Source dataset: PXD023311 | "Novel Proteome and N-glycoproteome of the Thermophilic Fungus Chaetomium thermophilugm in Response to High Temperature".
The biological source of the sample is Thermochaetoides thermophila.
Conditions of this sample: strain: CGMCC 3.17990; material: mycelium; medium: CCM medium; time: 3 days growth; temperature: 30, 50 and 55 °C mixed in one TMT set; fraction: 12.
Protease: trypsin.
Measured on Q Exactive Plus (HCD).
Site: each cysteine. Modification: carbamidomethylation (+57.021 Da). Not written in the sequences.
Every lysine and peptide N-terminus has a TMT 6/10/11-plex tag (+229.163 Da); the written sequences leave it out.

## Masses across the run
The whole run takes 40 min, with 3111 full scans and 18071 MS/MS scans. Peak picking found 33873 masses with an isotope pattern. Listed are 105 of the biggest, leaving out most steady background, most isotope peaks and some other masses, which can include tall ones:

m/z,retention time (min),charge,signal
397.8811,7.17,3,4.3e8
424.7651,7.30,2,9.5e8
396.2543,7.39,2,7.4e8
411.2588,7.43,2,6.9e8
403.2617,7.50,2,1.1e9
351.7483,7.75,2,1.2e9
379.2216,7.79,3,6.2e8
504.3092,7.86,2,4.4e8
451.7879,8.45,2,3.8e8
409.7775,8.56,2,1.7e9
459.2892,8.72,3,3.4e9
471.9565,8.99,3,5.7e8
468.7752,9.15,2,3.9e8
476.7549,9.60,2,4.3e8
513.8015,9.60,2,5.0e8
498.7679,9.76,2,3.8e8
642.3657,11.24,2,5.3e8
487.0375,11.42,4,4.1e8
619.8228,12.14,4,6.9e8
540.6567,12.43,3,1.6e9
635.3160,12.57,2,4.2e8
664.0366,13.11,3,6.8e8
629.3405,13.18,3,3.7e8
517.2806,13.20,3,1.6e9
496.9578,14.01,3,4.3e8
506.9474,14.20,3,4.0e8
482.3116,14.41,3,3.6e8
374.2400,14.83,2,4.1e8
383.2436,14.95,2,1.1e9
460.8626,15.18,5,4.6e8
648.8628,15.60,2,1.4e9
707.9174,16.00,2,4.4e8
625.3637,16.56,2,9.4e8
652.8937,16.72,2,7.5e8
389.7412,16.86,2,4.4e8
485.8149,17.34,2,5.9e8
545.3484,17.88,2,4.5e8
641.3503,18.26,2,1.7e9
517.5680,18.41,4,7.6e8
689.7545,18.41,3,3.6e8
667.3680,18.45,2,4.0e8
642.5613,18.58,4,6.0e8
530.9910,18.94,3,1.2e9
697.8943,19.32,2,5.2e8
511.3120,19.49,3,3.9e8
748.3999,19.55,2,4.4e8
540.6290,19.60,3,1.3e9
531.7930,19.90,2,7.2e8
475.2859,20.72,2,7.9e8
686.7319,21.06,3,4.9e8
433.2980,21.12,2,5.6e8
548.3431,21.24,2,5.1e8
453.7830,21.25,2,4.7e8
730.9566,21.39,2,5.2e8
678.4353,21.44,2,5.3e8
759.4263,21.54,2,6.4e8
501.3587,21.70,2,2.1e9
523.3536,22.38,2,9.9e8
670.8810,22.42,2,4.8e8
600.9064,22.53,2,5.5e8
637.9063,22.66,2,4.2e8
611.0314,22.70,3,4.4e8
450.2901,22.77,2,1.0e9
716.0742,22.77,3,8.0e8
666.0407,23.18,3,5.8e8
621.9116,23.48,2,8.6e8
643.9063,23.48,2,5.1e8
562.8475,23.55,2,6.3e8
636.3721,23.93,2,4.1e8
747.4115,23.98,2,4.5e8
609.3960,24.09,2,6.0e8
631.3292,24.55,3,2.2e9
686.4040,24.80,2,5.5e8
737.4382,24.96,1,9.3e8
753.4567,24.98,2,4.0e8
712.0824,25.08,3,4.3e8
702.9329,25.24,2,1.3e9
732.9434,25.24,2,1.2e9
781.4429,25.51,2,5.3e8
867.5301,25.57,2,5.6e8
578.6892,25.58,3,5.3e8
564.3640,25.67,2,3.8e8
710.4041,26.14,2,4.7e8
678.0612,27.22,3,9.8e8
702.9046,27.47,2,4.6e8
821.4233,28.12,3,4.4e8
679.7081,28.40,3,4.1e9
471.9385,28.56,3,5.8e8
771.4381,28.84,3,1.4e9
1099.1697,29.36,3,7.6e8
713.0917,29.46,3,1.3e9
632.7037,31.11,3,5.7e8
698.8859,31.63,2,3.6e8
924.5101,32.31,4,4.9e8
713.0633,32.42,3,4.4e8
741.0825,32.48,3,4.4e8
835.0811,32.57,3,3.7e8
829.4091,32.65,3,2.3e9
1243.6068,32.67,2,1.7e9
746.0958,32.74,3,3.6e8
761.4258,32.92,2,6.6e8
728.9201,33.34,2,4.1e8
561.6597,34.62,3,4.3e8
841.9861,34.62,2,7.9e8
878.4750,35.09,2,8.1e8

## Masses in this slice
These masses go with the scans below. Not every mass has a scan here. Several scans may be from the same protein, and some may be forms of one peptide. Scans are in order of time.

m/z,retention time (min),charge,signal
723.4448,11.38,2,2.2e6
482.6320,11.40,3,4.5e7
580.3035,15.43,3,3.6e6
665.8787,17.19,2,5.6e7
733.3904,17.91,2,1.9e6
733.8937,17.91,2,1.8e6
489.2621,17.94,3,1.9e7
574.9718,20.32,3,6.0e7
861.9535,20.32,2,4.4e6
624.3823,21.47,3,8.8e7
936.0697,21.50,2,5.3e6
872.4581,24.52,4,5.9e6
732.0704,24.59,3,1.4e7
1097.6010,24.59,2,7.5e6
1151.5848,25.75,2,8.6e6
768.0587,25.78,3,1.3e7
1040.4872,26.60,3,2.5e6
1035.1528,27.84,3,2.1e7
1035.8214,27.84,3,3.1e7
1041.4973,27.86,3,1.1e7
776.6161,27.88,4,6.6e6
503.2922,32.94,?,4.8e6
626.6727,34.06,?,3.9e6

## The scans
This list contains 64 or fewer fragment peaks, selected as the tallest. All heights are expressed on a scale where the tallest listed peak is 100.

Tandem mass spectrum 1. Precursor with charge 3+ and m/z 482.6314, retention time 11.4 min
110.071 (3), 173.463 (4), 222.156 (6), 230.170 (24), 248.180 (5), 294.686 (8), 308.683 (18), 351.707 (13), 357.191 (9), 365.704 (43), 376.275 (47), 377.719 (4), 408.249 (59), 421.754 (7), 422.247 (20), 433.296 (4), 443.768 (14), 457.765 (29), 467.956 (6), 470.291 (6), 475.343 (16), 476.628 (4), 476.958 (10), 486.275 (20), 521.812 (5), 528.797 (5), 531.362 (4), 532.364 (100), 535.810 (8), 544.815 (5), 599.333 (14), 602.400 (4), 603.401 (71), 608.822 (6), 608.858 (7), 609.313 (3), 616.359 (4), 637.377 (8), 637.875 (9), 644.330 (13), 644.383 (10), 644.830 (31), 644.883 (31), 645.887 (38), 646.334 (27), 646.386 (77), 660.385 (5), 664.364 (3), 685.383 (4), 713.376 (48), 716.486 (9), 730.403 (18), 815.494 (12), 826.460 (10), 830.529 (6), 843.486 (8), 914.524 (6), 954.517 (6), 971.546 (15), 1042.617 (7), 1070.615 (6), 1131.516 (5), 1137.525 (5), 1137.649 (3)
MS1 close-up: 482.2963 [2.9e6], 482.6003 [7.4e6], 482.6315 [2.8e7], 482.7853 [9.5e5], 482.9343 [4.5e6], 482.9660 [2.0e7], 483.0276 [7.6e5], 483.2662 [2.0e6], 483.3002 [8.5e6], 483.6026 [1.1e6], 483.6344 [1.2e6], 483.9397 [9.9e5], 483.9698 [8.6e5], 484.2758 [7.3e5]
Peaks accounted for:
- 376.275: y1+
- 475.343: y2+
- 532.364: y3+
- 603.401: y4+
- 716.486: y5+
- 830.529: y6+
- 616.359: b3+
- 308.683: b3++
- 730.403: b4+
- 365.704: b4++
- 843.486: b5+
- 422.247: b5++
- 914.524: b6+
- 457.765: b6++
- 971.546: b7+
- 486.275: b7++
- 1070.615: b8+
- 535.810: b8++
- 521.812: y8-H2O++
- 470.291: b2-NH3+
- 599.333: b3-NH3+
- 713.376: b4-NH3+
- 357.191: b4-NH3++
- 826.460: b5-NH3+
- 954.517: b7-NH3+
- 815.494: a5+
- 1042.617: a8+
- 476.628: p-H2O+++
- 476.958: p-NH3+++
- 230.170: tag ion
Matches:
1) RTENIAGVK [near certain]

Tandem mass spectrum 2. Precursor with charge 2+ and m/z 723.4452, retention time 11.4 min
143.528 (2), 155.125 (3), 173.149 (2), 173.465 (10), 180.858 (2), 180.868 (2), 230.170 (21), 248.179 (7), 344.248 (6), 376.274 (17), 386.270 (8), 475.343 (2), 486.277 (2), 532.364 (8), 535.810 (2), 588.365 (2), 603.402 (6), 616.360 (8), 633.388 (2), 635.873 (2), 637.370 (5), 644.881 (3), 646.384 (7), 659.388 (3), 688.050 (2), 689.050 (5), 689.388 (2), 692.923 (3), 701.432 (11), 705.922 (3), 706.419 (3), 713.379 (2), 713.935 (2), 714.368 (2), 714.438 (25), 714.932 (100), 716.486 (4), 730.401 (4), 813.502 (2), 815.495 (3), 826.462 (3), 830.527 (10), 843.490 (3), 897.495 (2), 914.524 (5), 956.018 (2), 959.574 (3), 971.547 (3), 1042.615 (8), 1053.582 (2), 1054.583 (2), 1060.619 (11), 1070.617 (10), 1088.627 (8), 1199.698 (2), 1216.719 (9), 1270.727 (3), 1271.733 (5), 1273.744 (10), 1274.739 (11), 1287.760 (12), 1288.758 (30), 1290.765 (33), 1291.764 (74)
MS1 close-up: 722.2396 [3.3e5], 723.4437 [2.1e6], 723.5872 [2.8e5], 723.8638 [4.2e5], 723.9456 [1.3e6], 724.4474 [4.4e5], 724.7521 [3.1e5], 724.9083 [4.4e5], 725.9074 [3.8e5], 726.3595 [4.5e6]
Same neutral mass as scan 1, at another charge and at about the same time. Shared peaks include scan 1's b8+, b8++, y1+, y2+, y3+, y4+, y5+ and y6+.
Peaks accounted for:
- 376.274: y1+
- 475.343: y2+
- 532.364: y3+
- 603.402: y4+
- 716.486: y5+
- 830.527: y6+
- 959.574: y7+
- 1060.619: y8+
- 386.270: b1+
- 616.360: b3+
- 730.401: b4+
- 843.490: b5+
- 914.524: b6+
- 971.547: b7+
- 486.277: b7++
- 1070.617: b8+
- 535.810: b8++
- 813.502: y6-NH3+
- 1042.615: y8-H2O+
- 713.379: b4-NH3+
- 826.462: b5-NH3+
- 897.495: b6-NH3+
- 1053.582: b8-NH3+
- 588.365: a3+
- 815.495: a5+
- 714.438: p-H2O++
- 714.932: p-NH3++
- 230.170: tag ion
- 1054.583: b8-NH3+ isotope
Matches:
1) RTENIAGVK [near certain]

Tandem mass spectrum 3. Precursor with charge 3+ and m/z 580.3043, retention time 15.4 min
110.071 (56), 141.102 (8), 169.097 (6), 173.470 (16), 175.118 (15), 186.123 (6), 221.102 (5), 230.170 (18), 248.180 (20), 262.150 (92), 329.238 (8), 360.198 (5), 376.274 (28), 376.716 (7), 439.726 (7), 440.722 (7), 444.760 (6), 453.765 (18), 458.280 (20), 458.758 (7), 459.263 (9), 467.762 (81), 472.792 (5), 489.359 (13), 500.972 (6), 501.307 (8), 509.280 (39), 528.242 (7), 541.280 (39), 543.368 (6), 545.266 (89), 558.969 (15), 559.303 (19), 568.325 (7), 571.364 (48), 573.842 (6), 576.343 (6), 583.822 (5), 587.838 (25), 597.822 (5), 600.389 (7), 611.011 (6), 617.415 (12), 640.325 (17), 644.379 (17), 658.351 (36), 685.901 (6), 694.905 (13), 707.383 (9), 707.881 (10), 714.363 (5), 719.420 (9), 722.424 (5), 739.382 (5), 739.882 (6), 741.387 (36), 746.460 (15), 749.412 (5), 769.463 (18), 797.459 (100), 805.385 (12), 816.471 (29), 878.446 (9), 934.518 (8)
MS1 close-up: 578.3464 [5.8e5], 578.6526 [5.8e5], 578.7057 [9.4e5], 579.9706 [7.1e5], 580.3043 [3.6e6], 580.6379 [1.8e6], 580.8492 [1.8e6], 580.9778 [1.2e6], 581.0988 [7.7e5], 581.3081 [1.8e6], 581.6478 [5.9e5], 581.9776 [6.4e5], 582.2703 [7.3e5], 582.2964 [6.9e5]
Peaks accounted for:
- 175.118: y1+
- 262.150: y2+
- 545.266: y5+
- 658.351: y6+
- 805.385: y7+
- 329.238: b1+
- 458.280: b2+
- 571.364: b3+
- 797.459: b5+
- 934.518: b6+
- 467.762: b6++
- 541.280: b7++
- 597.822: b8++
- 739.382: b11++
- 528.242: y5-NH3+
- 741.387: y7-CH4SO+
- 878.446: y8-CH4SO+
- 458.758: b6-H2O++
- 543.368: a3+
- 769.463: a5+
- 558.969: p-CH4SO+++
- 141.102: PA-CO internal
- 169.097: PA internal
- 110.071: immonium H
- 230.170: tag ion
- 559.303: p-CH4SO+++ isotope
- 739.882: b11++ isotope
Matches:
1) VELPEHM[Oxidation]IPADSR [near certain]

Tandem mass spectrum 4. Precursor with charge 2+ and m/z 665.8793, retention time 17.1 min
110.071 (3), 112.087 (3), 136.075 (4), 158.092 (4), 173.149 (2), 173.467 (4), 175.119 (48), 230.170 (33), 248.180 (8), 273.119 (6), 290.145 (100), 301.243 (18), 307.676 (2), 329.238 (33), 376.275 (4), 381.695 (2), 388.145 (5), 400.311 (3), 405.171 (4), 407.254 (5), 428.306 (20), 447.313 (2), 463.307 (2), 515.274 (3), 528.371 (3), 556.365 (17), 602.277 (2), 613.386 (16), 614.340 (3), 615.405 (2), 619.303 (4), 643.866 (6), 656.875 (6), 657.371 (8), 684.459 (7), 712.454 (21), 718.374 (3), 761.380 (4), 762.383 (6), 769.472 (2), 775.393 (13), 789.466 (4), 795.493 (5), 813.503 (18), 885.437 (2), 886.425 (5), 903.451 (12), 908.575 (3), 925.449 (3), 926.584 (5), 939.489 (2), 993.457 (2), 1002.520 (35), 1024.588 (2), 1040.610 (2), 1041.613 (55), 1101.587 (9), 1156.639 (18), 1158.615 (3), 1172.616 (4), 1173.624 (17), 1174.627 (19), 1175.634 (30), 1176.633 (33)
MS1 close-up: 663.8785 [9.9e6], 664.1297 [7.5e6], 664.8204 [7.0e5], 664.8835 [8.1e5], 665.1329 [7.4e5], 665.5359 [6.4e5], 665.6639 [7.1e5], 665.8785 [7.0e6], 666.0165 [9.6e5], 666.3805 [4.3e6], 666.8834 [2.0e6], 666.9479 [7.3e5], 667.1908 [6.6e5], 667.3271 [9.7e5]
Peaks accounted for:
- 175.119: y1+
- 290.145: y2+
- 405.171: y3+
- 619.303: y5+
- 718.374: y6+
- 775.393: y7+
- 903.451: y8+
- 1002.520: y9+
- 329.238: b1+
- 428.306: b2+
- 556.365: b3+
- 613.386: b4+
- 712.454: b5+
- 813.503: b6+
- 926.584: b7+
- 1041.613: b8+
- 1156.639: b9+
- 158.092: y1-NH3+
- 273.119: y2-NH3+
- 388.145: y3-NH3+
- 602.277: y5-NH3+
- 885.437: y8-H2O+
- 886.425: y8-NH3+
- 795.493: b6-H2O+
- 908.575: b7-H2O+
- 1024.588: b8-NH3+
- 301.243: a1+
- 400.311: a2+
- 528.371: a3+
- 684.459: a5+
- 656.875: p-H2O++
- 657.371: p-NH3++
- 112.087: immonium R-NH3
- 230.170: tag ion
Matches:
1) VVQGVTIDDR [near certain]

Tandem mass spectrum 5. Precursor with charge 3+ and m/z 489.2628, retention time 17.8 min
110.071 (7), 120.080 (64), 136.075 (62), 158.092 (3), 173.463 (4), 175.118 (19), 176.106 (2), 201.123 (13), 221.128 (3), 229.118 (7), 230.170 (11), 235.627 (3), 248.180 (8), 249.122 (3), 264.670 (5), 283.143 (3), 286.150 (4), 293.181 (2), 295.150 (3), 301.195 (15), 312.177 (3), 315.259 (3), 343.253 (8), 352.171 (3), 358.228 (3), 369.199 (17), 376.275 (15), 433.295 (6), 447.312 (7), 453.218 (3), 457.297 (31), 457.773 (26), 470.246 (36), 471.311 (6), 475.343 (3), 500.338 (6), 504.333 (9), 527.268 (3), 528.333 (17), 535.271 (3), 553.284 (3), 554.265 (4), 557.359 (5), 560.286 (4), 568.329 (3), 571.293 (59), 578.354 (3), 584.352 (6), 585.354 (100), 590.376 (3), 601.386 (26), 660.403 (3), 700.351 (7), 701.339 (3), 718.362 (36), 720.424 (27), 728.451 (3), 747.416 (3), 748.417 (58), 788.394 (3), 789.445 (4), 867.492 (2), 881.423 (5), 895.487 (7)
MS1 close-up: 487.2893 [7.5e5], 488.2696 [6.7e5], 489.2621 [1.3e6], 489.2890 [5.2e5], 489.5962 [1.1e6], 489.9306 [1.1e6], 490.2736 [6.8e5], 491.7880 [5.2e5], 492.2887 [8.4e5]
Peaks accounted for:
- 175.118: y1+
- 312.177: y2+
- 369.199: y3+
- 470.246: y4+
- 235.627: y4++
- 571.293: y5+
- 286.150: y5++
- 718.362: y6+
- 881.423: y7+
- 343.253: b1+
- 457.297: b2+
- 528.333: b3+
- 585.354: b4+
- 748.417: b5+
- 895.487: b6+
- 158.092: y1-NH3+
- 295.150: y2-NH3+
- 352.171: y3-NH3+
- 453.218: y4-NH3+
- 553.284: y5-H2O+
- 554.265: y5-NH3+
- 700.351: y6-H2O+
- 701.339: y6-NH3+
- 568.329: b4-NH3+
- 315.259: a1+
- 500.338: a3+
- 557.359: a4+
- 720.424: a5+
- 867.492: a6+
- 221.128: FT-CO internal
- 249.122: FT internal
- 110.071: immonium H
- 120.080: immonium F
- 136.075: immonium Y
- 230.170: tag ion
Matches:
1) INAGYFTTGHR [near certain]

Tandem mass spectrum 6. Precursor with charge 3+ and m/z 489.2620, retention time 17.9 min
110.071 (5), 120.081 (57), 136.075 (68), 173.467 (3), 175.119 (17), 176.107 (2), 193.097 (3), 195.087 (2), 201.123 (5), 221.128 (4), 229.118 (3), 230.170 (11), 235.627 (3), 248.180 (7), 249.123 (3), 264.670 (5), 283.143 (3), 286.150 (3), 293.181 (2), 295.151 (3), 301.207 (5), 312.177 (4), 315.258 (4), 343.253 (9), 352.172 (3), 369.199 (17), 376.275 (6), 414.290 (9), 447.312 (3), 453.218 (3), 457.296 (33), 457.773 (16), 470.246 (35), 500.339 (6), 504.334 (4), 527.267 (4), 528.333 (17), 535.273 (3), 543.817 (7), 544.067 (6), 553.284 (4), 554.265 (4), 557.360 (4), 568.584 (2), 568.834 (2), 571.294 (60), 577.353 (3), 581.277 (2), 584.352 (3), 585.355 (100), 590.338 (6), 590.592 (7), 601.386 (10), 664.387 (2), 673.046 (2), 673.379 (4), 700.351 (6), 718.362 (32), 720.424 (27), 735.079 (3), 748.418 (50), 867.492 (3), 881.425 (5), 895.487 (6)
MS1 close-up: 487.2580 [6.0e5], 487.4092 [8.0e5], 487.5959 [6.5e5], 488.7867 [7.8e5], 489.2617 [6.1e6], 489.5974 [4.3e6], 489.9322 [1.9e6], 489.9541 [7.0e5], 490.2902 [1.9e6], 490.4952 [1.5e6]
Same precursor as scan 5 and at about the same time. The peaks in common include that scan's y2+, y3+, y4+, y4++, y5+, y5++, y6+ and y7+.
Peaks accounted for:
- 175.119: y1+
- 312.177: y2+
- 369.199: y3+
- 470.246: y4+
- 235.627: y4++
- 571.294: y5+
- 286.150: y5++
- 718.362: y6+
- 881.425: y7+
- 343.253: b1+
- 457.296: b2+
- 528.333: b3+
- 585.355: b4+
- 748.418: b5+
- 895.487: b6+
- 295.151: y2-NH3+
- 352.172: y3-NH3+
- 453.218: y4-NH3+
- 553.284: y5-H2O+
- 554.265: y5-NH3+
- 700.351: y6-H2O+
- 315.258: a1+
- 500.339: a3+
- 557.360: a4+
- 720.424: a5+
- 867.492: a6+
- 195.087: GH internal
- 221.128: FT-CO internal
- 249.123: FT internal
- 110.071: immonium H
- 120.081: immonium F
- 136.075: immonium Y
- 230.170: tag ion
Matches:
1) INAGYFTTGHR [near certain]

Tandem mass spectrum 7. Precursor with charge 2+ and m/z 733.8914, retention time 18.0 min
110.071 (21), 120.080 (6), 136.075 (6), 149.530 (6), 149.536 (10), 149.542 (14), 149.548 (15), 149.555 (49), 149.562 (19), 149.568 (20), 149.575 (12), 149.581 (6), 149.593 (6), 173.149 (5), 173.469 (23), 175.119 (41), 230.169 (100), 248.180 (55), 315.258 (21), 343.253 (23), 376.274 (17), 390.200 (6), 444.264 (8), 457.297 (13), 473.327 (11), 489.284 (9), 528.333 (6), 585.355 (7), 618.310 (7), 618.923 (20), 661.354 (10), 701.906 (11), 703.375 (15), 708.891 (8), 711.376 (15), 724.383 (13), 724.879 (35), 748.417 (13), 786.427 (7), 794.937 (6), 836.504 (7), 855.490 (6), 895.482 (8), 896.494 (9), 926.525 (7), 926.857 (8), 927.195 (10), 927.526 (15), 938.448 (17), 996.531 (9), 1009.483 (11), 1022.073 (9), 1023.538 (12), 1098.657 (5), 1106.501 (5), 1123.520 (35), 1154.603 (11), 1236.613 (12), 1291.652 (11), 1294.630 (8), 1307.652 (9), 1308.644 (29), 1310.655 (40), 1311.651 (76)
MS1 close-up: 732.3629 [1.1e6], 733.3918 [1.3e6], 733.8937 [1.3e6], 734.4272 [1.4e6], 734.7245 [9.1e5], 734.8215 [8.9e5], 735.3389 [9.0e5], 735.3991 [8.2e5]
Peaks accounted for:
- 175.119: y1+
- 938.448: y8+
- 1009.483: y9+
- 1123.520: y10+
- 343.253: b1+
- 457.297: b2+
- 528.333: b3+
- 585.355: b4+
- 748.417: b5+
- 895.482: b6+
- 996.531: b7+
- 1154.603: b9+
- 1291.652: b10+
- 1106.501: y10-NH3+
- 315.258: a1+
- 724.383: p-H2O++
- 724.879: p-NH3++
- 110.071: immonium H
- 120.080: immonium F
- 136.075: immonium Y
- 230.169: tag ion
Matches:
1) INAGYFTTGHR as its M+1 isotope [near certain]

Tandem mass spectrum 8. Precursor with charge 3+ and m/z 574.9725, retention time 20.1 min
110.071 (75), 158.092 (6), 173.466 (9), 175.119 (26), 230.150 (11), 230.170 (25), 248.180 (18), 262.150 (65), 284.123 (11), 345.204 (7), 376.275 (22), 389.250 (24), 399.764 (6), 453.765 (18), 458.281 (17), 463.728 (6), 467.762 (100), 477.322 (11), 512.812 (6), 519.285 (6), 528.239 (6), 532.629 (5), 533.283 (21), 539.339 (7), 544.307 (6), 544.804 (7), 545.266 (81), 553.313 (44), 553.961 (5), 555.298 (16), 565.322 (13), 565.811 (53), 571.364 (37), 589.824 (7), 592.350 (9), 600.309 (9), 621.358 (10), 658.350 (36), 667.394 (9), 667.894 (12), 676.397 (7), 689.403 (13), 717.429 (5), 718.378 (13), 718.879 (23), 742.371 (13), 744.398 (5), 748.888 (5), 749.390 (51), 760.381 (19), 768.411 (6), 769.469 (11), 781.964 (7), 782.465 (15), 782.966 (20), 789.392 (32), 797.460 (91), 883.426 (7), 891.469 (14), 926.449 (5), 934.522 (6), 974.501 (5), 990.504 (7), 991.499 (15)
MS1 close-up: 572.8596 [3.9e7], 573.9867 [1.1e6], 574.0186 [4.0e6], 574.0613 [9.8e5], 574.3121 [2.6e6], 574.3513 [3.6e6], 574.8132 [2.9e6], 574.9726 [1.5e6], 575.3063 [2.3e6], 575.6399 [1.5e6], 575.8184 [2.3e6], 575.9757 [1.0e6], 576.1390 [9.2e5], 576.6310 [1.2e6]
Against scan 3, the neutral mass is about 16.00 Da lighter. The peaks in common include that scan's b3+, b5+, b6+, b6++, y1+, y2+, y5+ and y6+. Moved by the same mass, divided by the ion's charge: that scan's b7++ to 533.283, b8++ to 589.824, y7+ to 789.392.
Peaks accounted for:
- 175.119: y1+
- 262.150: y2+
- 545.266: y5+
- 658.350: y6+
- 789.392: y7+
- 926.449: y8+
- 463.728: y8++
- 458.281: b2+
- 571.364: b3+
- 797.460: b5+
- 934.522: b6+
- 467.762: b6++
- 533.283: b7++
- 589.824: b8++
- 158.092: y1-NH3+
- 528.239: y5-NH3+
- 769.469: a5+
- 284.123: PAD internal
- 110.071: immonium H
- 230.170: tag ion
Matches:
1) VELPEHMIPADSR [near certain]

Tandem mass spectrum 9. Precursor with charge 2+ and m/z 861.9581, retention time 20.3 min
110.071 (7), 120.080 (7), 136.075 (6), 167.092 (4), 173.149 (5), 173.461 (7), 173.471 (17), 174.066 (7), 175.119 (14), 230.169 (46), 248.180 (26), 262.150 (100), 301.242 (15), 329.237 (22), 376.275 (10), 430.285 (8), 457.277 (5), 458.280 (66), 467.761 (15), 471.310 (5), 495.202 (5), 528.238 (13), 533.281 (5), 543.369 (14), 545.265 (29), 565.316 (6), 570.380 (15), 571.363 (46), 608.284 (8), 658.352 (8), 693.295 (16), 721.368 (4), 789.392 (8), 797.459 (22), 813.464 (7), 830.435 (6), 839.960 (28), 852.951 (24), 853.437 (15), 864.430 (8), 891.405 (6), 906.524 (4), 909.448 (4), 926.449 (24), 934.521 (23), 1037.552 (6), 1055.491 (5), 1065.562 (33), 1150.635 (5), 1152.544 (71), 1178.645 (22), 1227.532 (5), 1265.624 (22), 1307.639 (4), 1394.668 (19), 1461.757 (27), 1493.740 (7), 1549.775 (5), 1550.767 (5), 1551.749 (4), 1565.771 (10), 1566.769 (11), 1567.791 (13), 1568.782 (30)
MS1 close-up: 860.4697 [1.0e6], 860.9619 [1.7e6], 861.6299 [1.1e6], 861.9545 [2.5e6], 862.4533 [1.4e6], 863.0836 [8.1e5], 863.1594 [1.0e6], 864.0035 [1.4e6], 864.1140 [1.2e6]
Same neutral mass as scan 8, at another charge and at about the same time. Recurring here: that scan's b6++, b7++, y1+, y2+, y5+, y6+, y7+ and y8+.
Peaks accounted for:
- 175.119: y1+
- 262.150: y2+
- 545.265: y5+
- 658.352: y6+
- 789.392: y7+
- 926.449: y8+
- 1055.491: y9+
- 1152.544: y10+
- 1265.624: y11+
- 1394.668: y12+
- 329.237: b1+
- 458.280: b2+
- 571.363: b3+
- 797.459: b5+
- 934.521: b6+
- 467.761: b6++
- 1065.562: b7+
- 533.281: b7++
- 1178.645: b8+
- 1461.757: b11+
- 528.238: y5-NH3+
- 301.242: a1+
- 430.285: a2+
- 543.369: a3+
- 906.524: a6+
- 852.951: p-H2O++
- 853.437: p-NH3++
- 495.202: PEHM internal
- 608.284: PEHMI internal
- 110.071: immonium H
- 230.169: tag ion
Matches:
1) VELPEHMIPADSR [near certain]

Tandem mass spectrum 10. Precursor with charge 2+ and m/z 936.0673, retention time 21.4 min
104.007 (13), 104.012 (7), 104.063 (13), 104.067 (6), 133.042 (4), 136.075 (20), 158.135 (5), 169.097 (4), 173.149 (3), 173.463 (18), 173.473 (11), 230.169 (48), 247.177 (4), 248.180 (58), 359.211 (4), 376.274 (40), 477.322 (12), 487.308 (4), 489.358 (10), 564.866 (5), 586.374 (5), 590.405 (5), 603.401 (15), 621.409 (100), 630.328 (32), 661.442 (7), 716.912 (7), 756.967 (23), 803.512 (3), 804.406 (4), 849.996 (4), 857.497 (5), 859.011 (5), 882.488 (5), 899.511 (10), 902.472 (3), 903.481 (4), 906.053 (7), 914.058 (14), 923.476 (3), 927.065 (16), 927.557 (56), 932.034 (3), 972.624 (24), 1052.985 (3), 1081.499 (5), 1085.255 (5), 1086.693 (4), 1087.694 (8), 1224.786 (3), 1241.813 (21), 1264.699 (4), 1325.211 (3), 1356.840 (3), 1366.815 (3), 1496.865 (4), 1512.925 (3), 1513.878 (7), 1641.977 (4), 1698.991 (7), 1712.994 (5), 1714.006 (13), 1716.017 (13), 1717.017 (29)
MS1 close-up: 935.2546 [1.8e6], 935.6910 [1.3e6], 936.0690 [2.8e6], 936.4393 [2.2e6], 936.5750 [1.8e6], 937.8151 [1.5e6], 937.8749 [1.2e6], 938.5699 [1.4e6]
Peaks accounted for:
- 376.274: y1+
- 477.322: y2+
- 590.405: y3+
- 661.442: y4+
- 972.624: y7+
- 564.866: y8++
- 1241.813: y9+
- 621.409: y9++
- 1356.840: y10+
- 1512.925: y12+
- 756.967: y12++
- 359.211: b1+
- 630.328: b4+
- 899.511: b6+
- 1224.786: y9-NH3+
- 882.488: b6-NH3+
- 1264.699: b10-NH3+
- 487.308: a3+
- 927.065: p-H2O++
- 927.557: p-NH3++
- 230.169: tag ion
Matches:
1) EGVDLRPTIAITK [near certain]

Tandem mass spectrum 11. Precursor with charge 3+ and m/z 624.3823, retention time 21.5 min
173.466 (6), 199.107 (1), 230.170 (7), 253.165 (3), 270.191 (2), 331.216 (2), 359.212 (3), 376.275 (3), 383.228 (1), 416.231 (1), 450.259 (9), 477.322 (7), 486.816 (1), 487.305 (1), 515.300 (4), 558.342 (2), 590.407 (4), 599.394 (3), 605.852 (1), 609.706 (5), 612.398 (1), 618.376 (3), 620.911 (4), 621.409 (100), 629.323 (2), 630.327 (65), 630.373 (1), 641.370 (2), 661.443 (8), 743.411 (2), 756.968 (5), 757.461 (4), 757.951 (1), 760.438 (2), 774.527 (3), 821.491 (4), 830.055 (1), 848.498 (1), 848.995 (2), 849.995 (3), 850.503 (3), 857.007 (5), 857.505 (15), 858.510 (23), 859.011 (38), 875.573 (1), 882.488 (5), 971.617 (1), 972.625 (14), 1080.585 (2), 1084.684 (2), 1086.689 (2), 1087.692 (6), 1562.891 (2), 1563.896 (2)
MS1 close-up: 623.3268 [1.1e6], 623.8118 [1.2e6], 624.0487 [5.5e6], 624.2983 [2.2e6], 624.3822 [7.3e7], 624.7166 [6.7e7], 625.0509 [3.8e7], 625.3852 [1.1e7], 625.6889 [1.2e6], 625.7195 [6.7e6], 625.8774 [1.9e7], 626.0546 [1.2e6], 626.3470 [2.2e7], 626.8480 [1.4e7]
Same neutral mass as scan 10, at another charge and at about the same time. The peaks in common include that scan's b4+, y1+, y2+, y3+, y4+, y7+, y9++ and y12++.
Peaks accounted for:
- 376.275: y1+
- 477.322: y2+
- 590.407: y3+
- 661.443: y4+
- 774.527: y5+
- 875.573: y6+
- 972.625: y7+
- 486.816: y7++
- 621.409: y9++
- 756.968: y12++
- 359.212: b1+
- 416.231: b2+
- 515.300: b3+
- 630.327: b4+
- 743.411: b5+
- 450.259: b6++
- 605.852: b9++
- 641.370: b10++
- 612.398: y9-H2O++
- 882.488: b6-NH3+
- 1080.585: b8-NH3+
- 331.216: a1+
- 487.305: a3+
- 618.376: p-H2O+++
- 199.107: PT internal
- 270.191: LR internal
- 383.228: PTIA internal
- 230.170: tag ion
Matches:
1) EGVDLRPTIAITK [near certain]

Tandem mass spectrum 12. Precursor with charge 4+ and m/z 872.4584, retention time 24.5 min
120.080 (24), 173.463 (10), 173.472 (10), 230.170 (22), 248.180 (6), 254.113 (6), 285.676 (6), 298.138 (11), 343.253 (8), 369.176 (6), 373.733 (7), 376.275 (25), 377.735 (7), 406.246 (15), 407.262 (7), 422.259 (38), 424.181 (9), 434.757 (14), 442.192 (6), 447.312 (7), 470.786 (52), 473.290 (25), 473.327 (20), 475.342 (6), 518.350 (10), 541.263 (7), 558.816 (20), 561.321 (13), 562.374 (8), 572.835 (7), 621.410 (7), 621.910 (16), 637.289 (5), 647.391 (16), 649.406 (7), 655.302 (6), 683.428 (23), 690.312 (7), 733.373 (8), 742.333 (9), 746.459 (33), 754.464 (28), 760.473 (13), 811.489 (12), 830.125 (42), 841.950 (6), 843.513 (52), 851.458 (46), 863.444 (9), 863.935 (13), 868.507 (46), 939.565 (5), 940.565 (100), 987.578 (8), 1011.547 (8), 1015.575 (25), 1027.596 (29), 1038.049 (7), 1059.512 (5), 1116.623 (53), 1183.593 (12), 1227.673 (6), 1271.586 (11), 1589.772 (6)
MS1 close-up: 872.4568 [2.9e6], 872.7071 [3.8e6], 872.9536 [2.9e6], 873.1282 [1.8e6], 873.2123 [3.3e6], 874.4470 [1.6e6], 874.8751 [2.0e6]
Peaks accounted for:
- 376.275: y1+
- 475.342: y2+
- 562.374: y3+
- 649.406: y4+
- 746.459: y5+
- 373.733: y5++
- 843.513: y6+
- 422.259: y6++
- 940.565: y7+
- 470.786: y7++
- 1027.596: y8+
- 473.290: b3+
- 683.428: b5+
- 754.464: b6+
- 811.489: b7+
- 868.507: b8+
- 1015.575: b9+
- 1116.623: b10+
- 987.578: a9+
- 298.138: PAE internal
- 369.176: PAEA internal
- 120.080: immonium F
- 230.170: tag ion
Matches:
1) AATPLAGGFTPSSSTVMPAEAGTQSPPPSSVK [very likely]

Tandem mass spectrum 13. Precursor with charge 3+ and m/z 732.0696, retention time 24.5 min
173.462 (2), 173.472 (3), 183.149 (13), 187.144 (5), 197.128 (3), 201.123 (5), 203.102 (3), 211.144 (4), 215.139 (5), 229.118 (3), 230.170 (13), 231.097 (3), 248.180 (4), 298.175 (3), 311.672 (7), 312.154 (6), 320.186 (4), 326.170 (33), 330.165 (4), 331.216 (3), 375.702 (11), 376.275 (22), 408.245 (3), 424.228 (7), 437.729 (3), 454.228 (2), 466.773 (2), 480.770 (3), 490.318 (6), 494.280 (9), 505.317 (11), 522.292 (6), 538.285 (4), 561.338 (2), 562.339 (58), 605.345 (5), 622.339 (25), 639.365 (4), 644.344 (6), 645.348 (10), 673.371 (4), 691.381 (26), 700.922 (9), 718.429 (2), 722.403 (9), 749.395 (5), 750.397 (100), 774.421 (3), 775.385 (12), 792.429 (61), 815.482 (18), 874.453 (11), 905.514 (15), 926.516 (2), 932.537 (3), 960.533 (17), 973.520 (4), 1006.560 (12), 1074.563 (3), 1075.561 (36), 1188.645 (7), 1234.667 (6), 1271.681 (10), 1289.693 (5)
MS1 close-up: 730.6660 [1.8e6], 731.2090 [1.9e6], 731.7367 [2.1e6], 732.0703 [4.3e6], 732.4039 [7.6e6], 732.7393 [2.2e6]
Peaks accounted for:
- 376.275: y1+
- 505.317: y2+
- 562.339: y3+
- 691.381: y4+
- 792.429: y5+
- 905.514: y6+
- 1006.560: y7+
- 1234.667: y9+
- 331.216: b1+
- 494.280: b2+
- 622.339: b3+
- 750.397: b4+
- 960.533: b6+
- 1075.561: b7+
- 1188.645: b8+
- 1289.693: b9+
- 673.371: y4-H2O+
- 774.421: y5-H2O+
- 1271.681: b9-H2O+
- 722.403: a4+
- 932.537: a6+
- 183.149: PI-CO internal
- 187.144: IT-CO internal
- 197.128: IT-H2O internal
- 201.123: ID-CO internal
- 203.102: TE-CO internal
- 211.144: PI internal
- 215.139: IT internal
- 229.118: ID internal
- 231.097: TE internal
- 312.154: DIT-H2O internal
- 326.170: PID internal
- 330.165: DIT internal
- 454.228: QPID internal
- 230.170: tag ion
Matches:
1) TYQQPIDITITEGEK [near certain]

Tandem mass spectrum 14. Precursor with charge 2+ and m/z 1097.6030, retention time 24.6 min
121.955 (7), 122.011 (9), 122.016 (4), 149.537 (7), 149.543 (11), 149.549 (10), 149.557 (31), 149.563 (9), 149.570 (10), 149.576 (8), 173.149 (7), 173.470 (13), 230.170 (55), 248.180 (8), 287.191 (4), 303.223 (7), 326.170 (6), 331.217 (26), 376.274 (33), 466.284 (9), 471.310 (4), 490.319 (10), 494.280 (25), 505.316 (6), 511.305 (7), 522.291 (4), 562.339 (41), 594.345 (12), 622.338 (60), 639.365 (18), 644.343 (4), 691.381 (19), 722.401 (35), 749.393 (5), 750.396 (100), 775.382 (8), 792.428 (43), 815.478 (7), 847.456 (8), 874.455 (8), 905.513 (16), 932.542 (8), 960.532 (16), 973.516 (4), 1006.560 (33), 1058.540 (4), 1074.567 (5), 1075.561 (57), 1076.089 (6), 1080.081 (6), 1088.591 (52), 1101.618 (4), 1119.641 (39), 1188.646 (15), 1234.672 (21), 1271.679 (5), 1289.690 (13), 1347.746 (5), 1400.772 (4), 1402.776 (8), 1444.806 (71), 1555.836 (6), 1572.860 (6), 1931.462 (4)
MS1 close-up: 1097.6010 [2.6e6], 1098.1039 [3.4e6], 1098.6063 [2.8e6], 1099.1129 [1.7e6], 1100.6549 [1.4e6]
Same neutral mass as scan 13, at another charge and at about the same time. Shared peaks include scan 13's y1+, y2+, y3+, y4+, y5+, y6+, y7+ and y9+.
Peaks accounted for:
- 376.274: y1+
- 505.316: y2+
- 562.339: y3+
- 691.381: y4+
- 792.428: y5+
- 905.513: y6+
- 1006.560: y7+
- 1119.641: y8+
- 1234.672: y9+
- 1347.746: y10+
- 1444.806: y11+
- 1572.860: y12+
- 331.217: b1+
- 494.280: b2+
- 622.338: b3+
- 750.396: b4+
- 847.456: b5+
- 960.532: b6+
- 1075.561: b7+
- 1188.646: b8+
- 1289.690: b9+
- 1402.776: b10+
- 1555.836: y12-NH3+
- 1058.540: b7-NH3+
- 1271.679: b9-H2O+
- 303.223: a1+
- 466.284: a2+
- 594.345: a3+
- 722.401: a4+
- 932.542: a6+
- 1088.591: p-H2O++
- 326.170: PID internal
- 230.170: tag ion
Matches:
1) TYQQPIDITITEGEK [near certain]

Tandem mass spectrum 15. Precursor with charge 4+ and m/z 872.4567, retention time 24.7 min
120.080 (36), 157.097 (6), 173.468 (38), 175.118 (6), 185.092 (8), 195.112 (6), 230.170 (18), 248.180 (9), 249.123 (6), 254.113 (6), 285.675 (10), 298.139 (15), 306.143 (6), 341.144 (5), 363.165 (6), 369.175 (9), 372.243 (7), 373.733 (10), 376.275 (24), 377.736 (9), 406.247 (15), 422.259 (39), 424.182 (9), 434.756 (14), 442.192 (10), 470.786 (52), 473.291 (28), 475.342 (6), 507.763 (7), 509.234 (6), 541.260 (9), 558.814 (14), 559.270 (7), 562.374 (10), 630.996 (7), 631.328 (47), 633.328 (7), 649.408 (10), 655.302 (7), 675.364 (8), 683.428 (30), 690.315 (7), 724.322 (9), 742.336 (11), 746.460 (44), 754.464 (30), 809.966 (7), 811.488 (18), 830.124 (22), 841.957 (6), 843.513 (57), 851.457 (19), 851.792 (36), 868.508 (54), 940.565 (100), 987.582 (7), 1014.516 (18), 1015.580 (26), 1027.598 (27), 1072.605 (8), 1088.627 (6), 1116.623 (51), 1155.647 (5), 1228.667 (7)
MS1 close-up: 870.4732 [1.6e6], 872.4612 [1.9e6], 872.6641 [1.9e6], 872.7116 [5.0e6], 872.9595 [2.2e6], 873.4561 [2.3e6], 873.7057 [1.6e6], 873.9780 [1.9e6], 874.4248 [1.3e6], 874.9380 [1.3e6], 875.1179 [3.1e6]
Same precursor as scan 12 and at about the same time. Shared peaks include that scan's y4+, y5+, y5++, y6+, y6++, y7+, y7++ and y8+.
Peaks accounted for:
- 376.275: y1+
- 475.342: y2+
- 562.374: y3+
- 649.408: y4+
- 746.460: y5+
- 373.733: y5++
- 843.513: y6+
- 422.259: y6++
- 940.565: y7+
- 470.786: y7++
- 1027.598: y8+
- 1155.647: y9+
- 372.243: b2+
- 473.291: b3+
- 683.428: b5+
- 754.464: b6+
- 811.488: b7+
- 868.508: b8+
- 1015.580: b9+
- 1116.623: b10+
- 987.582: a9+
- 1088.627: a10+
- 157.097: PS-CO internal
- 185.092: PS internal
- 195.112: PP internal
- 249.123: FT internal
- 298.139: PAE internal
- 306.143: GFT internal
- 363.165: GGFT internal
- 369.175: PAEA internal
- 559.270: PSSSTV internal
- 120.080: immonium F
- 230.170: tag ion
Matches:
1) AATPLAGGFTPSSSTVMPAEAGTQSPPPSSVK [near certain]

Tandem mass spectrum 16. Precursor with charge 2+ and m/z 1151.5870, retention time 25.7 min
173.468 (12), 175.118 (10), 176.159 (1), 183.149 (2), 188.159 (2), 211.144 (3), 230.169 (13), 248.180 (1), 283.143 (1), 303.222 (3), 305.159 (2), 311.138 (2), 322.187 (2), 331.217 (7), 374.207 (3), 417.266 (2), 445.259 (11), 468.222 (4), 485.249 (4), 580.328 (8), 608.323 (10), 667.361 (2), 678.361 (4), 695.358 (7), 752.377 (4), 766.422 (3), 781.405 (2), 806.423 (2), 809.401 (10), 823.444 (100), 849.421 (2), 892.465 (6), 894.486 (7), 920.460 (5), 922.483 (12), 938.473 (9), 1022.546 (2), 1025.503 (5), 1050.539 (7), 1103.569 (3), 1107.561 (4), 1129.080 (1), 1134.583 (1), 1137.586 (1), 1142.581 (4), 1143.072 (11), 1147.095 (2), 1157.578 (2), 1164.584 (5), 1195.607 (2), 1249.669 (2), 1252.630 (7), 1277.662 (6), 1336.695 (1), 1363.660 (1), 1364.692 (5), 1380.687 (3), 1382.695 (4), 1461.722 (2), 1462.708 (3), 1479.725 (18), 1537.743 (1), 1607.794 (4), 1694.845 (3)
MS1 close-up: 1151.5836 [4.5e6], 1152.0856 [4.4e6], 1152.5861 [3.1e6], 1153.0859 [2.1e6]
Peaks accounted for:
- 175.118: y1+
- 322.187: y2+
- 485.249: y3+
- 766.422: y6+
- 823.444: y7+
- 938.473: y8+
- 1025.503: y9+
- 1195.607: y11+
- 1252.630: y12+
- 1380.687: y13+
- 1694.845: y17+
- 331.217: b1+
- 445.259: b2+
- 608.323: b3+
- 695.358: b4+
- 752.377: b5+
- 809.401: b6+
- 922.483: b7+
- 1050.539: b8+
- 1107.561: b9+
- 1164.584: b10+
- 1277.662: b11+
- 1364.692: b12+
- 1479.725: b13+
- 1607.794: b15+
- 305.159: y2-NH3+
- 468.222: y3-NH3+
- 678.361: y5-NH3+
- 806.423: y7-NH3+
- 1363.660: y13-NH3+
- 920.460: y18-H2O++
- 1461.722: b13-H2O+
- 1462.708: b13-NH3+
- 303.222: a1+
- 417.266: a2+
- 580.328: a3+
- 667.361: a4+
- 781.405: a6+
- 894.486: a7+
- 1022.546: a8+
- 1249.669: a11+
- 1336.695: a12+
- 1142.581: p-H2O++
- 1143.072: p-NH3++
- 183.149: PI-CO internal
- 211.144: PI internal
- 283.143: YF-CO internal
- 311.138: YF internal
- 374.207: PIY internal
- 230.169: tag ion
Matches:
1) TNYSGGIQGGISN[Deamidated]GAPIYFR [near certain]

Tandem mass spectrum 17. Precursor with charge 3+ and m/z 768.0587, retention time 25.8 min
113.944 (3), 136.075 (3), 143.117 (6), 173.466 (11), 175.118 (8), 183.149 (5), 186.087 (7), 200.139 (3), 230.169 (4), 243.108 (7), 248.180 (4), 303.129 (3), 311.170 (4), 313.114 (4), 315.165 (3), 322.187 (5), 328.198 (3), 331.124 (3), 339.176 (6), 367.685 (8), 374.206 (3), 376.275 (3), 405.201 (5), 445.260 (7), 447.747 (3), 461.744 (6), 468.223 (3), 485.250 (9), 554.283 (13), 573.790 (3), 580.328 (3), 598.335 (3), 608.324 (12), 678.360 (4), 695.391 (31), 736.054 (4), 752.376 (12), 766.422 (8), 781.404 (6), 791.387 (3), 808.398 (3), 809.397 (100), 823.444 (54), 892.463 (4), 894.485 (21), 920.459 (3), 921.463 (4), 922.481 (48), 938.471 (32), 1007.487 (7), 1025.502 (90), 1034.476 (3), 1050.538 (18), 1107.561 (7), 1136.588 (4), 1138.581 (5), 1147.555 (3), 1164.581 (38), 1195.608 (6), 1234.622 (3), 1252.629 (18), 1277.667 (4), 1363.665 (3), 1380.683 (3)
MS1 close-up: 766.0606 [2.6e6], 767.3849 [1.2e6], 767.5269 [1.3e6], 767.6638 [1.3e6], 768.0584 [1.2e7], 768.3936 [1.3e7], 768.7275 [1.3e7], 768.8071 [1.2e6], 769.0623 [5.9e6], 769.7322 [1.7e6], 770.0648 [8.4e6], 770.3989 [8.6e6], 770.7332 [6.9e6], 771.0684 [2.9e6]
The same neutral mass as scan 16, in a different charge state and at about the same time. Recurring here: that scan's y3+, y6+, y7+, y8+, y9+, y11+, y12+ and y13+.
Peaks accounted for:
- 175.118: y1+
- 322.187: y2+
- 485.250: y3+
- 598.335: y4+
- 695.391: y5+
- 766.422: y6+
- 823.444: y7+
- 938.471: y8+
- 1025.502: y9+
- 1138.581: y10+
- 1195.608: y11+
- 1252.629: y12+
- 1380.683: y13+
- 445.260: b2+
- 608.324: b3+
- 752.376: b5+
- 809.397: b6+
- 922.481: b7+
- 1050.538: b8+
- 1107.561: b9+
- 1164.581: b10+
- 1277.667: b11+
- 468.223: y3-NH3+
- 678.360: y5-NH3+
- 1007.487: y9-H2O+
- 1234.622: y12-H2O+
- 1363.665: y13-NH3+
- 920.459: y18-H2O++
- 791.387: b6-H2O+
- 1147.555: b10-NH3+
- 580.328: a3+
- 781.404: a6+
- 894.485: a7+
- 1136.588: a10+
- 186.087: QG internal
- 243.108: QGG internal
- 315.165: SGGI internal
- 331.124: SN[Deamidated]GA internal
- 374.206: PIY internal
- 136.075: immonium Y
- 230.169: tag ion
Matches:
1) TNYSGGIQGGISN[Deamidated]GAPIYFR [near certain]

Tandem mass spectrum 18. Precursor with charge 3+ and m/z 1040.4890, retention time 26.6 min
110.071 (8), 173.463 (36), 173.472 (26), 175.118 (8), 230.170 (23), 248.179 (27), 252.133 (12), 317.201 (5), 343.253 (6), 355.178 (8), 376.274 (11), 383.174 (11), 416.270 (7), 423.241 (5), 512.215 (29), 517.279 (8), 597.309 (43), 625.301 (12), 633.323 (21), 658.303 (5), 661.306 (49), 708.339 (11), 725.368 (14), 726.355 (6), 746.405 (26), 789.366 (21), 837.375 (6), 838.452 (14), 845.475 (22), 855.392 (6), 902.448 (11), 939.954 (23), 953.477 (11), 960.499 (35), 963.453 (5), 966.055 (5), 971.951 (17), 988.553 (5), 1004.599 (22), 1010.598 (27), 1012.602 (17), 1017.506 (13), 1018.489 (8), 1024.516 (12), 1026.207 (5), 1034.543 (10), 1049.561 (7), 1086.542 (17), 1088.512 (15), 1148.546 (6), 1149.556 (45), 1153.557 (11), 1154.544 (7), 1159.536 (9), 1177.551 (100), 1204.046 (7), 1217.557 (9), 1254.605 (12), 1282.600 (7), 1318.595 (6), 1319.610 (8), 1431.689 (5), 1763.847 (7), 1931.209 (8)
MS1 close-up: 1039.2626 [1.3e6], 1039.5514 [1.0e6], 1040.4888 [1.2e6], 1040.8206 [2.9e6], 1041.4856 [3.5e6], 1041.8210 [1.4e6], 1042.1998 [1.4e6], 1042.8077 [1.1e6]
Peaks accounted for:
- 175.118: y1+
- 661.306: y5+
- 789.366: y6+
- 902.448: y7+
- 1088.512: y9+
- 1217.557: y10+
- 1318.595: y11+
- 1431.689: y12+
- 971.951: y17++
- 317.201: b1+
- 416.270: b2+
- 633.323: b4+
- 746.405: b5+
- 845.475: b6+
- 960.499: b7+
- 1177.551: b9+
- 597.309: y5-CH4SO+
- 725.368: y6-CH4SO+
- 838.452: y7-CH4SO+
- 953.477: y8-CH4SO+
- 1024.516: y9-CH4SO+
- 1153.557: y10-CH4SO+
- 1254.605: y11-CH4SO+
- 837.375: y14-H2O++
- 939.954: y17-CH4SO++
- 1159.536: b9-H2O+
- 1149.556: a9+
- 252.133: PPG internal
- 383.174: PPGM internal
- 512.215: PPGME internal
- 625.301: PPGMEL internal
- 230.170: tag ion
Matches:
1) SVGCIVDGCPPGMELTEADIQPQM[Oxidation]NR [near certain]

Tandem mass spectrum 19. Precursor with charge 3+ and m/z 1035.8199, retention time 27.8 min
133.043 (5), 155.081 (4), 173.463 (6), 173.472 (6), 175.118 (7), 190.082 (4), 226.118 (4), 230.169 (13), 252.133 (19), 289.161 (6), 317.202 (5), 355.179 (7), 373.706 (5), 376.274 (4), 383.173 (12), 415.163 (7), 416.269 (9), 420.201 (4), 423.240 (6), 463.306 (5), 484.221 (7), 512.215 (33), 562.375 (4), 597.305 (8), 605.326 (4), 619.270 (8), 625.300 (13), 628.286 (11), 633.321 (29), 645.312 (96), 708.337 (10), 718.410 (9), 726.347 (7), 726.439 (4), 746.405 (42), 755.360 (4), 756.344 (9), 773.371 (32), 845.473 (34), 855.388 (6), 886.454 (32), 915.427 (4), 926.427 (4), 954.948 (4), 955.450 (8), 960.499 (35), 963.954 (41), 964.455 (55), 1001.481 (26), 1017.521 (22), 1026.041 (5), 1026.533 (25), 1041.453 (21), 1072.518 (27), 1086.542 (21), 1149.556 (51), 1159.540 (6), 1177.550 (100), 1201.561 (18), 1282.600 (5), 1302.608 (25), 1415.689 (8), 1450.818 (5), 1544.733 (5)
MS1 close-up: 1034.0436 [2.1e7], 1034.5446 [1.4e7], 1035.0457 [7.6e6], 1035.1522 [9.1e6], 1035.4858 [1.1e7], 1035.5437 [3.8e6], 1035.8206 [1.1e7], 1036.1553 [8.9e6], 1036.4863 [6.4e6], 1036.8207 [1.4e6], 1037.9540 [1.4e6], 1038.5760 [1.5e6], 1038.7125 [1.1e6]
Peaks accounted for:
- 175.118: y1+
- 289.161: y2+
- 420.201: y3+
- 645.312: y5+
- 773.371: y6+
- 886.454: y7+
- 1001.481: y8+
- 1072.518: y9+
- 1201.561: y10+
- 1302.608: y11+
- 1415.689: y12+
- 1544.733: y13+
- 915.427: y16++
- 963.954: y17++
- 317.202: b1+
- 416.269: b2+
- 633.321: b4+
- 746.405: b5+
- 845.473: b6+
- 960.499: b7+
- 1017.521: b8+
- 1177.550: b9+
- 628.286: y5-NH3+
- 756.344: y6-NH3+
- 954.948: y17-H2O++
- 1159.540: b9-H2O+
- 605.326: a4+
- 718.410: a5+
- 1149.556: a9+
- 155.081: PG internal
- 226.118: QP internal
- 252.133: PPG internal
- 383.173: PPGM internal
- 415.163: PGME internal
- 512.215: PPGME internal
- 625.300: PPGMEL internal
- 133.043: immonium C(cam)
- 230.169: tag ion
- 955.450: y17-H2O++ isotope
- 964.455: y17++ isotope
Matches:
1) SVGCIVDGCPPGMELTEADIQPQMNR as its M+2 isotope [near certain]

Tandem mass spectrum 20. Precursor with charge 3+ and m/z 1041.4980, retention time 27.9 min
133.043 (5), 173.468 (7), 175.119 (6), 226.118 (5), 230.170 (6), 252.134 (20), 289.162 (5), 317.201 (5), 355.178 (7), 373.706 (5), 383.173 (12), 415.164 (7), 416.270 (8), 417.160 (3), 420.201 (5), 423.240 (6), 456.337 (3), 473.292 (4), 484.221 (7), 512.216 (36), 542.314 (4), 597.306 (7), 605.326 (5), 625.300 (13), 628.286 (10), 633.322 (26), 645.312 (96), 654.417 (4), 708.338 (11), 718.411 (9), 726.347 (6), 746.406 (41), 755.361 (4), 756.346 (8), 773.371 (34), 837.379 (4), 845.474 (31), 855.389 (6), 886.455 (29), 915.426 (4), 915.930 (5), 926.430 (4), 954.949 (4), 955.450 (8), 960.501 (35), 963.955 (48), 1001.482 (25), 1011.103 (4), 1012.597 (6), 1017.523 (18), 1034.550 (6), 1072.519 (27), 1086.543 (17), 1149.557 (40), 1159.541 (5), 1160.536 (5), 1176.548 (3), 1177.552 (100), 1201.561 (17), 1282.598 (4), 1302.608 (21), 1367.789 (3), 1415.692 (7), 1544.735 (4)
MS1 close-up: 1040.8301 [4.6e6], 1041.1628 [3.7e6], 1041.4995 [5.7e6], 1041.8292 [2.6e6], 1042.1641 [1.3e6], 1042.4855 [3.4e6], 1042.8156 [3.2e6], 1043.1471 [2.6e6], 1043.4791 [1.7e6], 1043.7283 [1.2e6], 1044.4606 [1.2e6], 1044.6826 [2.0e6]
Peaks accounted for:
- 175.119: y1+
- 289.162: y2+
- 420.201: y3+
- 645.312: y5+
- 773.371: y6+
- 886.455: y7+
- 1001.482: y8+
- 1072.519: y9+
- 1201.561: y10+
- 1302.608: y11+
- 1415.692: y12+
- 1544.735: y13+
- 317.201: b1+
- 416.270: b2+
- 473.292: b3+
- 633.322: b4+
- 746.406: b5+
- 845.474: b6+
- 960.501: b7+
- 1017.523: b8+
- 1177.552: b9+
- 628.286: y5-NH3+
- 756.346: y6-NH3+
- 837.379: y14-H2O++
- 1159.541: b9-H2O+
- 605.326: a4+
- 718.411: a5+
- 1149.557: a9+
- 226.118: QP internal
- 252.134: PPG internal
- 417.160: TEAD internal
- 133.043: immonium C(cam)
- 230.170: tag ion
- 1160.536: b9-H2O+ isotope
Matches:
1) SVGCIVDGCPPGM[Oxidation]ELTEADIQPQMNR as its M+3 isotope [very likely]

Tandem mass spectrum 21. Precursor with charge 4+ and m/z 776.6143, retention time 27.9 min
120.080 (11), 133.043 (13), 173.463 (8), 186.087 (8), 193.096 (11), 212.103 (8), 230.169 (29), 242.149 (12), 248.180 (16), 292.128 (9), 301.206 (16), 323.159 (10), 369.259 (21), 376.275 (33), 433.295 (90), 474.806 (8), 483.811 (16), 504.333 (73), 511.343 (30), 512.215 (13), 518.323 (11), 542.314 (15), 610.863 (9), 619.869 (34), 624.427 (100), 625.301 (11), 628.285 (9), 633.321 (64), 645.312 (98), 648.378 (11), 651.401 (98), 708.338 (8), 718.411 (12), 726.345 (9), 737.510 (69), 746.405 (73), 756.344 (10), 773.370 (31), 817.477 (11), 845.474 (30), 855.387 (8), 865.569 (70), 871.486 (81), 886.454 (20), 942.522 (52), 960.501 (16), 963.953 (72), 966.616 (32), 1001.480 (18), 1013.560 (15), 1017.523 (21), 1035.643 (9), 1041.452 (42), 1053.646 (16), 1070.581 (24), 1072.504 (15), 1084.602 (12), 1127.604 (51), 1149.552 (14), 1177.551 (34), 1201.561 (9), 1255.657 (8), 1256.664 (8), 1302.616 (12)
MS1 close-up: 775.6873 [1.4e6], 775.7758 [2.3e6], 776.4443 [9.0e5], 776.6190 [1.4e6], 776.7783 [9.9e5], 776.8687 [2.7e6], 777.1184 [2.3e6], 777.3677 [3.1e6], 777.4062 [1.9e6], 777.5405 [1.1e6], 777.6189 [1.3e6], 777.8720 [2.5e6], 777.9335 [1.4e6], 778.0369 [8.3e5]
Against scan 18, the neutral mass is about 16.02 Da lighter. Shared peaks include that scan's b4+, b5+, b6+, b7+ and b9+. Shifted by that mass, divided by the ion's charge: scan 18's y10+ to 1201.561, y17++ to 963.953.
Peaks accounted for:
- 645.312: y5+
- 323.159: y5++
- 773.370: y6+
- 886.454: y7+
- 1001.480: y8+
- 1201.561: y10+
- 1302.616: y11+
- 963.953: y17++
- 633.321: b4+
- 746.405: b5+
- 845.474: b6+
- 960.501: b7+
- 1017.523: b8+
- 1177.551: b9+
- 628.285: y5-NH3+
- 756.344: y6-NH3+
- 718.411: a5+
- 817.477: a6+
- 1149.552: a9+
- 512.215: PPGME internal
- 625.301: PPGMEL internal
- 133.043: immonium C(cam)
- 230.169: tag ion
Matches:
1) SVGCIVDGCPPGMELTEADIQPQMNR [near certain]

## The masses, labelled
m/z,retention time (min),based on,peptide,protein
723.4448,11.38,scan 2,RTENIAGVK,Uncharacterized protein (G0S7T6)
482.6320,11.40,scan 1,RTENIAGVK,Uncharacterized protein (G0S7T6)
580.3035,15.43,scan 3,VELPEHM[Oxidation]IPADSR,Uncharacterized protein (G0S7T6)
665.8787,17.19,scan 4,VVQGVTIDDR,FPR4
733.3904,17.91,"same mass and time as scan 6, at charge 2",INAGYFTTGHR,Uncharacterized protein (G0S7T6)
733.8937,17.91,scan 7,INAGYFTTGHR as its M+1 isotope,Uncharacterized protein (G0S7T6)
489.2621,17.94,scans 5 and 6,INAGYFTTGHR,Uncharacterized protein (G0S7T6)
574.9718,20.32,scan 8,VELPEHMIPADSR,Uncharacterized protein (G0S7T6)
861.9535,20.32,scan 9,VELPEHMIPADSR,Uncharacterized protein (G0S7T6)
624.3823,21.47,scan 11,EGVDLRPTIAITK,Uncharacterized protein (G0S7T6)
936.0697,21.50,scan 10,EGVDLRPTIAITK,Uncharacterized protein (G0S7T6)
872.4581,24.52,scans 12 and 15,AATPLAGGFTPSSSTVMPAEAGTQSPPPSSVK,Uncharacterized protein (G0S7T6)
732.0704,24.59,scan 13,TYQQPIDITITEGEK,FPR4
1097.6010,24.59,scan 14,TYQQPIDITITEGEK,FPR4
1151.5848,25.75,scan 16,TNYSGGIQGGISN[Deamidated]GAPIYFR,Chorismate synthase (G0S202)
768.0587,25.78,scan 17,TNYSGGIQGGISN[Deamidated]GAPIYFR,Chorismate synthase (G0S202)
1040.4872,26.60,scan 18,SVGCIVDGCPPGMELTEADIQPQM[Oxidation]NR,Chorismate synthase (G0S202)
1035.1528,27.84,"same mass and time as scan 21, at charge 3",SVGCIVDGCPPGMELTEADIQPQMNR,Chorismate synthase (G0S202)
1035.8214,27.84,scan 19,SVGCIVDGCPPGMELTEADIQPQMNR as its M+2 isotope,Chorismate synthase (G0S202)
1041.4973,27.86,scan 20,SVGCIVDGCPPGM[Oxidation]ELTEADIQPQMNR as its M+3 isotope,Chorismate synthase (G0S202)
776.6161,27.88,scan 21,SVGCIVDGCPPGMELTEADIQPQMNR,Chorismate synthase (G0S202)
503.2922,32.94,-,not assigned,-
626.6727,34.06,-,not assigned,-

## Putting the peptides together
- Scans 1, 2, 3, 5, 6, 7, 8, 9, 10, 11, 12 and 15: 5 peptides of Uncharacterized protein (CTHT_0028760, G0S7T6, Chaetomium thermophilum). These scans cover residues 62-93, 214-226, 402-410, 455-467 and 474-484 of its 500 residues.
- Scans 4, 13 and 14: 2 peptides of FK506-binding protein 4 (FPR4, G0SC91, Chaetomium thermophilum). These scans cover residues 180-194 and 377-386 of its 483 residues.
- Scans 16, 17, 18, 19, 20 and 21: 2 peptides of Chorismate synthase (CTHT_0015480, G0S202, Chaetomium thermophilum). These scans cover residues 20-45 and 314-333 of its 427 residues.